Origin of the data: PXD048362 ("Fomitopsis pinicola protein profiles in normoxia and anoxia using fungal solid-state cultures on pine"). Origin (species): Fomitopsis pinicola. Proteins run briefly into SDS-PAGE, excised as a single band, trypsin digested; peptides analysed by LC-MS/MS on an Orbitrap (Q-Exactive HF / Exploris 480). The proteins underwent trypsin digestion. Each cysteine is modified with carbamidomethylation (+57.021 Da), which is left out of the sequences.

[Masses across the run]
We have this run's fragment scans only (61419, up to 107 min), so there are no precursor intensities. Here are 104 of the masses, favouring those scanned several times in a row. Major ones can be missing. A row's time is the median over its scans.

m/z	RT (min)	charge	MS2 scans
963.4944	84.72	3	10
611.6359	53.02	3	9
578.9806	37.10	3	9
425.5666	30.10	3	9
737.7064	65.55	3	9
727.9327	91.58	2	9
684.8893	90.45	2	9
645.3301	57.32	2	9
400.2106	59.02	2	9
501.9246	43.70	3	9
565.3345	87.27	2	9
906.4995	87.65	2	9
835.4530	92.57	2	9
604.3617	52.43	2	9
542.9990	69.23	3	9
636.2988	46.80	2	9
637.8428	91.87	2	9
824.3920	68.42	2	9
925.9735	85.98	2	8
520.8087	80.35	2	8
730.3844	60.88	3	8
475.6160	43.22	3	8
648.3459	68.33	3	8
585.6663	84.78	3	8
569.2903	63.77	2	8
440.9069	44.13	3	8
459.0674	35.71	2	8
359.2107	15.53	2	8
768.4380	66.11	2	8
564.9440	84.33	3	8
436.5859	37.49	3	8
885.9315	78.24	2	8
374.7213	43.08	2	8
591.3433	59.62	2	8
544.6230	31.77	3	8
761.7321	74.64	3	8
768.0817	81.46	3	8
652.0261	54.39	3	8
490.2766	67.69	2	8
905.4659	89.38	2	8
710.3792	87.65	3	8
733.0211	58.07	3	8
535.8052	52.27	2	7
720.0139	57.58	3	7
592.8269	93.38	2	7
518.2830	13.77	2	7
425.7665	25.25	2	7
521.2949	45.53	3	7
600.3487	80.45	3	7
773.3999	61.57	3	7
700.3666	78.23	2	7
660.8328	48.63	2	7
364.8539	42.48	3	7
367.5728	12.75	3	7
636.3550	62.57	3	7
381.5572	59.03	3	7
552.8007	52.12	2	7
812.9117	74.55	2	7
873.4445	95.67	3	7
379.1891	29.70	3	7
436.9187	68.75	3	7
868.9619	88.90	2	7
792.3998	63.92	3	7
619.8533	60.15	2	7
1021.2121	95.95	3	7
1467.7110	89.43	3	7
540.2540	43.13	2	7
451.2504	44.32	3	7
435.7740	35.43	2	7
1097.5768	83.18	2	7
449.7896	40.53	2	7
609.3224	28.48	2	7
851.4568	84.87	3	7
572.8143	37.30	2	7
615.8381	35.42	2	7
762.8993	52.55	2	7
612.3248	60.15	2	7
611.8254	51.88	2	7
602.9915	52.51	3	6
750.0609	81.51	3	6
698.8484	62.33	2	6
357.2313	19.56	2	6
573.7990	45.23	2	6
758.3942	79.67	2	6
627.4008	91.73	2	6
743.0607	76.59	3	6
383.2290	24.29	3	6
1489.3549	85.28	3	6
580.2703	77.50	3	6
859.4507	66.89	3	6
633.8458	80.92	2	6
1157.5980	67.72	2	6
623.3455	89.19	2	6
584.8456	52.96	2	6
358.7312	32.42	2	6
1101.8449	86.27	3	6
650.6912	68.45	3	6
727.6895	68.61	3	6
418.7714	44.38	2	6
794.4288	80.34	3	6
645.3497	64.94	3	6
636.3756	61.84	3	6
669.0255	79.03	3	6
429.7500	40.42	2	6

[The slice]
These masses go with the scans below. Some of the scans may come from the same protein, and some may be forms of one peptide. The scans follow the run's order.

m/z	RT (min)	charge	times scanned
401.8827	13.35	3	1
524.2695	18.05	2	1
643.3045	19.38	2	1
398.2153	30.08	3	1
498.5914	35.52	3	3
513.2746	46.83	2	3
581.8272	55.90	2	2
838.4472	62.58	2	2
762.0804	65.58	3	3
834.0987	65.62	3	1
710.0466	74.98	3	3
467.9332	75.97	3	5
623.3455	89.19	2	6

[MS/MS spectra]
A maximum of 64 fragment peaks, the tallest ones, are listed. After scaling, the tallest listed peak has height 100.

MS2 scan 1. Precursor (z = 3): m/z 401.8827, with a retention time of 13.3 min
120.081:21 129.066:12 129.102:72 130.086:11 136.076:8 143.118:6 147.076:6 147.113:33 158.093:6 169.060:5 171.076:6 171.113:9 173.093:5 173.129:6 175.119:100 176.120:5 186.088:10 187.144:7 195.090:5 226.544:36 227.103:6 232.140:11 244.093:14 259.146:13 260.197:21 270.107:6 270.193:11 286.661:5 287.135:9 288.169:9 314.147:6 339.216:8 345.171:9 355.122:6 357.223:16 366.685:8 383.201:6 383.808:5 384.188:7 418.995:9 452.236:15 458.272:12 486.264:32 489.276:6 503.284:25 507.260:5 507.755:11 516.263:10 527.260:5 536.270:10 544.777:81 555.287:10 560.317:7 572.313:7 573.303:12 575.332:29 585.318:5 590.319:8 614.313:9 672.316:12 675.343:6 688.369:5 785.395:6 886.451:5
Interpretation: RLSESQGADLK
Posterior probability: 99%
Protein: Dihydroxyacetone kinase (FOMPIDRAFT_1023465, S8FHL0, Fomitopsis schrenkii)
Explained peaks:
129.102	y_1-H2O
130.086	y_1-NH3
147.113	y_1
244.093	int GAD
260.197	y_2
270.193	b_2
339.216	b_3-H2O
357.223	b_3
458.272	a_4
486.264	b_4
503.284	y_5
555.287	b_5-H2O
573.303	b_5
614.313	y_6-NH3

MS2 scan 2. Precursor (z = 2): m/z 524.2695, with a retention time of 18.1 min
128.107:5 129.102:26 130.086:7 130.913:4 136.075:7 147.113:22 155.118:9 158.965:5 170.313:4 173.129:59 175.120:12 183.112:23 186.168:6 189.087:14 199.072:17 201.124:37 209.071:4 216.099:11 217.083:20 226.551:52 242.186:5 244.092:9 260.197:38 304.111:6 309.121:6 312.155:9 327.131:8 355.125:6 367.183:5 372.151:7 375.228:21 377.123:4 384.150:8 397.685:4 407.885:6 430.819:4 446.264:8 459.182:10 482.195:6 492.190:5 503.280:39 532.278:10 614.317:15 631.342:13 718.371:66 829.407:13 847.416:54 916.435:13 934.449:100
Against scan 1, the neutral mass is about 156.10 Da lighter. Shared peaks include that scan's y_1, y_2 and y_5. Moved by the same mass: that scan's b_3 to 201.124 (b_2 here).
Interpretation: LSESQGADLK
Posterior probability: 99%
Protein: Dihydroxyacetone kinase (FOMPIDRAFT_1023465, S8FHL0, Fomitopsis schrenkii)
Explained peaks:
129.102	y_1-H2O
130.086	y_1-NH3
147.113	y_1
173.129	a_2
183.112	b_2-H2O
189.087	int SE-CO
199.072	int SE-H2O
201.124	b_2
216.099	int SQ
217.083	int SE
242.186	y_2-H2O
244.092	int GAD
260.197	y_2
312.155	b_3-H2O
372.151	int QGAD
375.228	y_3
446.264	y_4
503.280	y_5
614.317	y_6-NH3
631.342	y_6
718.371	y_7
829.407	y_8-H2O
847.416	y_8
916.435	y_9-H2O
934.449	y_9

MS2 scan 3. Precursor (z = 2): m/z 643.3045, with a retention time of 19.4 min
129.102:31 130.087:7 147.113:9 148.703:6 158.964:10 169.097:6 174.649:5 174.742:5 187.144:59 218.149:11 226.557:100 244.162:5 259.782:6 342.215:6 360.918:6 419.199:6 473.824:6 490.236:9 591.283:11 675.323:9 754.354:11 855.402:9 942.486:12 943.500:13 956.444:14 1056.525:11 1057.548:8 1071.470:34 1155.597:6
Interpretation: TIDTTYTNNSR
Posterior probability: 99%
Protein: carnosine N-methyltransferase (FOMPIDRAFT_1038167, S8DT00, Fomitopsis schrenkii)
Explained peaks:
187.144	a_2
419.199	y_7-H2O(2+)
490.236	y_4
591.283	y_5
754.354	y_6
855.402	y_7
956.444	y_8
1071.470	y_9

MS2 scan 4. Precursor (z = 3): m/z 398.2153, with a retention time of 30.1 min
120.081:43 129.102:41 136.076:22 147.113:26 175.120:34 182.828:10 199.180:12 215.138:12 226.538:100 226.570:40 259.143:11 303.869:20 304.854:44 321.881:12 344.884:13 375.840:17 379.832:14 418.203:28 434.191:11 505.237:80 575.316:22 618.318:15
Interpretation: KIGFEISNER
Posterior probability: 90%
Protein: carnosine N-methyltransferase (FOMPIDRAFT_1038167, S8DT00, Fomitopsis schrenkii)
Explained peaks:
120.081	Imm-F
175.120	y_1
418.203	y_3
505.237	y_4
575.316	b_5
618.318	y_5

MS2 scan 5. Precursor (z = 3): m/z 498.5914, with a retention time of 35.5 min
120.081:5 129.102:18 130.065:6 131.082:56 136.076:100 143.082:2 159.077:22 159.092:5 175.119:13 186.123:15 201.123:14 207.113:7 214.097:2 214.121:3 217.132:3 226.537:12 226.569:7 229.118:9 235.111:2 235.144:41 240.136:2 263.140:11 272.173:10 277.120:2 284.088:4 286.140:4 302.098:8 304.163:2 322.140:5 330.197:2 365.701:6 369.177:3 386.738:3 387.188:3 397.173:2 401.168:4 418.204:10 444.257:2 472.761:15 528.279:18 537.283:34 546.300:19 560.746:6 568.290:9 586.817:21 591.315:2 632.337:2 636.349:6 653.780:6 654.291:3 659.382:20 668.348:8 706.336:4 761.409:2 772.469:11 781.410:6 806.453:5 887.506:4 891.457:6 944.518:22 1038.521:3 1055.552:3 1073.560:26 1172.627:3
Interpretation: SAYVEGDILKNER
Posterior probability: 99%
Protein: Dihydroxyacetone kinase (FOMPIDRAFT_1023465, S8FHL0, Fomitopsis schrenkii)
Explained peaks:
131.082	a_2
136.076	Imm-Y
159.077	b_2
175.119	y_1
201.123	int VE-CO
229.118	int VE
235.144	int YV-CO
263.140	int YV
284.088	int EGD-H2O
286.140	int VEG
302.098	int EGD
304.163	y_2
322.140	b_3
330.197	y_5(2+)
386.738	y_6(2+)
401.168	int VEGD
418.204	y_3
472.761	y_8(2+)
537.283	y_9(2+)
546.300	y_4
586.817	y_10(2+)
659.382	y_5
668.348	y_11(2+)
772.469	y_6
944.518	y_8
1055.552	y_9-H2O
1073.560	y_9
1172.627	y_10

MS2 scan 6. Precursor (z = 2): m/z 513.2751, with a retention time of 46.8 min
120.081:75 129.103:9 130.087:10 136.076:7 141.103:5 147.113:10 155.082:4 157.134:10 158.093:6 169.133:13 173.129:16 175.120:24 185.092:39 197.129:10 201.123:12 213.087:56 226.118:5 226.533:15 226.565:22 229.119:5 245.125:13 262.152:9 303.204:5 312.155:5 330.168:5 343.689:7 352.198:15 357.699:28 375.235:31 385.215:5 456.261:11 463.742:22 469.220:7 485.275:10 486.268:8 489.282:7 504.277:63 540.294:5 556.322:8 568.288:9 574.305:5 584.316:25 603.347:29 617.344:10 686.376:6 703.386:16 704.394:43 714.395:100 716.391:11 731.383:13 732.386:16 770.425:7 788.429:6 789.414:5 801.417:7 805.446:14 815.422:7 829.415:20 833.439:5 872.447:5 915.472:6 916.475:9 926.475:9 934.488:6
Interpretation: VPDPGAWGVK
Posterior probability: 99%
Protein: Dihydroxyacetone kinase (FOMPIDRAFT_1023465, S8FHL0, Fomitopsis schrenkii)
Explained peaks:
129.103	y_1-H2O
130.087	y_1-NH3
147.113	y_1
169.133	a_2
197.129	b_2
226.118	int PGA
303.204	y_3
312.155	b_3
357.699	y_7(2+)
463.742	y_9(2+)
469.220	int PGAWG
489.282	y_4
504.277	p-H2O(2+)
568.288	int PGAWGV
617.344	y_6
714.395	y_7
829.415	y_8
926.475	y_9
Looks chimeric with: ALRDQFTTVELSR/3 at m/z 512.61, with y_1 175.120, y_2 262.152, y_3 375.235, b_5 584.316, y_5 603.347, y_6 704.394, b_6 731.383, y_7 805.446

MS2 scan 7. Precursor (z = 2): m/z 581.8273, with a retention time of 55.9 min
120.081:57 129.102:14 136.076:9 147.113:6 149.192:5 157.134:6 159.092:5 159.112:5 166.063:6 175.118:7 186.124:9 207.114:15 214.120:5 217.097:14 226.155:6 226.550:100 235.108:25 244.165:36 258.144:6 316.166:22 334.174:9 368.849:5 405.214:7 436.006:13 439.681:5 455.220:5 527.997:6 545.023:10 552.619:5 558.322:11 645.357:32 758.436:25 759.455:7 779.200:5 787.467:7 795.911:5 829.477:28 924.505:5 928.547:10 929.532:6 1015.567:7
Interpretation: FSVAISGGSLPK
Posterior probability: 99%
Protein: 6-phosphogluconolactonase (DAEQUDRAFT_760821, A0A165UEX6, Daedalea quercina)
Explained peaks:
120.081	Imm-F
129.102	y_1-H2O
147.113	y_1
207.114	a_2
217.097	b_2-H2O
226.155	y_2-H2O
235.108	b_2
244.165	y_2
258.144	int SVA
316.166	b_3-H2O
334.174	b_3
405.214	b_4
558.322	y_6
645.357	y_7
758.436	y_8
829.477	y_9
928.547	y_10
1015.567	y_11

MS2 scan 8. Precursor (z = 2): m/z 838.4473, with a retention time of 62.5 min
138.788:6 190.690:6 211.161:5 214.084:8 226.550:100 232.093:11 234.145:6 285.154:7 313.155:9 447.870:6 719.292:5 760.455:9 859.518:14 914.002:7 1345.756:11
Interpretation: SGSVSGQDVVGSVIAVSK
Posterior probability: 90%
Protein: Dihydroxyacetone kinase (FOMPIDRAFT_1023465, S8FHL0, Fomitopsis schrenkii)
Explained peaks:
214.084	b_3-H2O
232.093	b_3
234.145	y_2
313.155	b_4-H2O
760.455	y_8
859.518	y_9

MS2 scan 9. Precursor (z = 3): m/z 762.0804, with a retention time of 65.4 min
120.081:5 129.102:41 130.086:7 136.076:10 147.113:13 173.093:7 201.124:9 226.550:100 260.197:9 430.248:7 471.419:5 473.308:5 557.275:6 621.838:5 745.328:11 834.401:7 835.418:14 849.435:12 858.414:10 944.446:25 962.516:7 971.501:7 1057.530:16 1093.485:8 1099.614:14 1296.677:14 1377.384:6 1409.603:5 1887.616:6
Interpretation: RLSESQGADLKGAVEQAAAAALK
Posterior probability: 90%
Protein: Dihydroxyacetone kinase (FOMPIDRAFT_1023465, S8FHL0, Fomitopsis schrenkii)
Explained peaks:
129.102	y_1-H2O
130.086	y_1-NH3
147.113	y_1
260.197	y_2
473.308	y_5
944.446	b_9
1057.530	b_10
1099.614	y_12

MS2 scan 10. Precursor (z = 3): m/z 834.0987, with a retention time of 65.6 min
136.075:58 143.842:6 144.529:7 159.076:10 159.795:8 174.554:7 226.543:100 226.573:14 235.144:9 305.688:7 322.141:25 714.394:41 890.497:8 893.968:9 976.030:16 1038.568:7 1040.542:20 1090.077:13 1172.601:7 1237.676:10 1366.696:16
Relative to scan 5, the neutral mass is about 1006.52 Da heavier. The peaks in common include that scan's b_2 and b_3. Moved by the same mass, divided by the ion's charge: scan 5's y_8(2+) to 976.030 (y_18(2+) here), y_9(2+) to 1040.542 (y_19(2+) here), y_10(2+) to 1090.077 (y_20(2+) here).
Interpretation: SAYVEGDILKNERVPDPGAWGVK
Posterior probability: 60%
Protein: Dihydroxyacetone kinase (FOMPIDRAFT_1023465, S8FHL0, Fomitopsis schrenkii), if the peptide is right
Explained peaks:
136.075	Imm-Y
159.076	b_2
322.141	b_3
714.394	y_7
893.968	b_16(2+)
976.030	y_18(2+)
1040.542	y_19(2+)
1090.077	y_20(2+)
1172.601	b_11-H2O

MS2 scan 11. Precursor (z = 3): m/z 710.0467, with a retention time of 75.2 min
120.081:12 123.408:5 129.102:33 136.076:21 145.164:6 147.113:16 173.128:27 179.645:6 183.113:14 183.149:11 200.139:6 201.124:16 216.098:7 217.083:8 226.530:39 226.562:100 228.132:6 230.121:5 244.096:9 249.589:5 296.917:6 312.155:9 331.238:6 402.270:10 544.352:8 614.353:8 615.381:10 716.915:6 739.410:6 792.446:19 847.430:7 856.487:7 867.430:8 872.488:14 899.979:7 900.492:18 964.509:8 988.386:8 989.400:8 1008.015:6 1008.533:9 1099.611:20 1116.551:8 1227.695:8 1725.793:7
Interpretation: LSESQGADLKGAVEQAAAAALK
Posterior probability: 99%
Protein: Dihydroxyacetone kinase (FOMPIDRAFT_1023465, S8FHL0, Fomitopsis schrenkii)
Explained peaks:
129.102	y_1-H2O
147.113	y_1
173.128	a_2
183.113	b_2-H2O
201.124	b_2
312.155	b_3-H2O
331.238	y_3
402.270	y_4
544.352	y_6
614.353	y_13(2+)
615.381	y_7
792.446	y_17(2+)
856.487	y_18(2+)
872.488	y_9
899.979	y_19(2+)
964.509	y_20(2+)
1008.015	y_21(2+)
1099.611	y_12
1227.695	y_13

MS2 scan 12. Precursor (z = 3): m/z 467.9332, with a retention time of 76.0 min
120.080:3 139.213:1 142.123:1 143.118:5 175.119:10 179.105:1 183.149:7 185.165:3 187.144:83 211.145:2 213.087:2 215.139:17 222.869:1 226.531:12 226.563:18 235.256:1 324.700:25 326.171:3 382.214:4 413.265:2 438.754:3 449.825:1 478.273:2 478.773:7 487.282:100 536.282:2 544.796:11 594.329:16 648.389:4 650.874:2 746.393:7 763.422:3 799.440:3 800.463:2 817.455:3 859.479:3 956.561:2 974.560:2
Interpretation: TLVDPLDAFVRR
Posterior probability: 99%
Protein: Dihydroxyacetone kinase (FOMPIDRAFT_1023465, S8FHL0, Fomitopsis schrenkii)
Explained peaks:
120.080	Imm-F
175.119	y_1
183.149	int PL-CO
187.144	a_2
211.145	int PL
213.087	int DP
215.139	b_2
324.700	y_5(2+)
326.171	int DPL
382.214	y_6(2+)
413.265	y_3-NH3
438.754	y_7(2+)
478.273	y_8-H2O(2+)
478.773	y_8-NH3(2+)
487.282	y_8(2+)
536.282	y_9-NH3(2+)
544.796	y_9(2+)
594.329	y_10(2+)
648.389	y_5
650.874	y_11(2+)
746.393	y_6-NH3
763.422	y_6
859.479	y_7-NH3

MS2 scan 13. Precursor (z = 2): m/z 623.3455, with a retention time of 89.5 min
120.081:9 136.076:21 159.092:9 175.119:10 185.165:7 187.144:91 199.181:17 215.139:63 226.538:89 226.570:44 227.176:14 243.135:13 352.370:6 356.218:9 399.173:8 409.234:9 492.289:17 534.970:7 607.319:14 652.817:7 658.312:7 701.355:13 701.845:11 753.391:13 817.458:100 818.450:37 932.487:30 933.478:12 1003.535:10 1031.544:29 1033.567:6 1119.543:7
Against scan 12, the neutral mass is about 156.10 Da lighter. Recurring here: that scan's b_2 and y_1. Shifted by that mass, divided by the ion's charge: that scan's y_5 to 492.289 (y_4 here), y_6 to 607.319 (y_5 here), y_8(2+) to 409.234 (y_7(2+) here).
Interpretation: TLVDPLDAFVR
Posterior probability: 99%
Protein: Dihydroxyacetone kinase (FOMPIDRAFT_1023465, S8FHL0, Fomitopsis schrenkii)
Explained peaks:
120.081	Imm-F
175.119	y_1
187.144	a_2
215.139	b_2
409.234	y_7(2+)
492.289	y_4
607.319	y_5
817.458	y_7
932.487	y_8
1031.544	y_9

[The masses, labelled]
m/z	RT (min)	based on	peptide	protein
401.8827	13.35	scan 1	RLSESQGADLK	Dihydroxyacetone kinase (S8FHL0)
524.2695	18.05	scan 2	LSESQGADLK	Dihydroxyacetone kinase (S8FHL0)
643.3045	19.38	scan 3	TIDTTYTNNSR	carnosine N-methyltransferase (S8DT00)
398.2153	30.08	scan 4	KIGFEISNER	carnosine N-methyltransferase (S8DT00)
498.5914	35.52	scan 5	SAYVEGDILKNER	Dihydroxyacetone kinase (S8FHL0)
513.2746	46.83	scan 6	VPDPGAWGVK	Dihydroxyacetone kinase (S8FHL0)
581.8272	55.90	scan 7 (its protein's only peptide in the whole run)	FSVAISGGSLPK	6-phosphogluconolactonase (A0A165UEX6) (rests on one peptide)
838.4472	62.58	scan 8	SGSVSGQDVVGSVIAVSK	Dihydroxyacetone kinase (S8FHL0)
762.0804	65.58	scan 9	RLSESQGADLKGAVEQAAAAALK	Dihydroxyacetone kinase (S8FHL0)
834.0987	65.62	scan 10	SAYVEGDILKNERVPDPGAWGVK (uncertain)	Dihydroxyacetone kinase (S8FHL0), if the peptide is right
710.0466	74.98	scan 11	LSESQGADLKGAVEQAAAAALK	Dihydroxyacetone kinase (S8FHL0)
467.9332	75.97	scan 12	TLVDPLDAFVRR	Dihydroxyacetone kinase (S8FHL0)
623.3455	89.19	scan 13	TLVDPLDAFVR	Dihydroxyacetone kinase (S8FHL0)

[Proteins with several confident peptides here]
- Scans 1, 2, 5, 6, 8, 9, 11, 12 and 13: 9 peptides of Dihydroxyacetone kinase (FOMPIDRAFT_1023465, S8FHL0, Fomitopsis schrenkii). These scans cover residues 440-457, 520-553 and 564-586 of its 596 residues. Scan 10 may belong here too.
- Scans 3 and 4: 2 peptides of carnosine N-methyltransferase (FOMPIDRAFT_1038167, S8DT00, Fomitopsis schrenkii). These scans cover residues 370-390 of its 408 residues.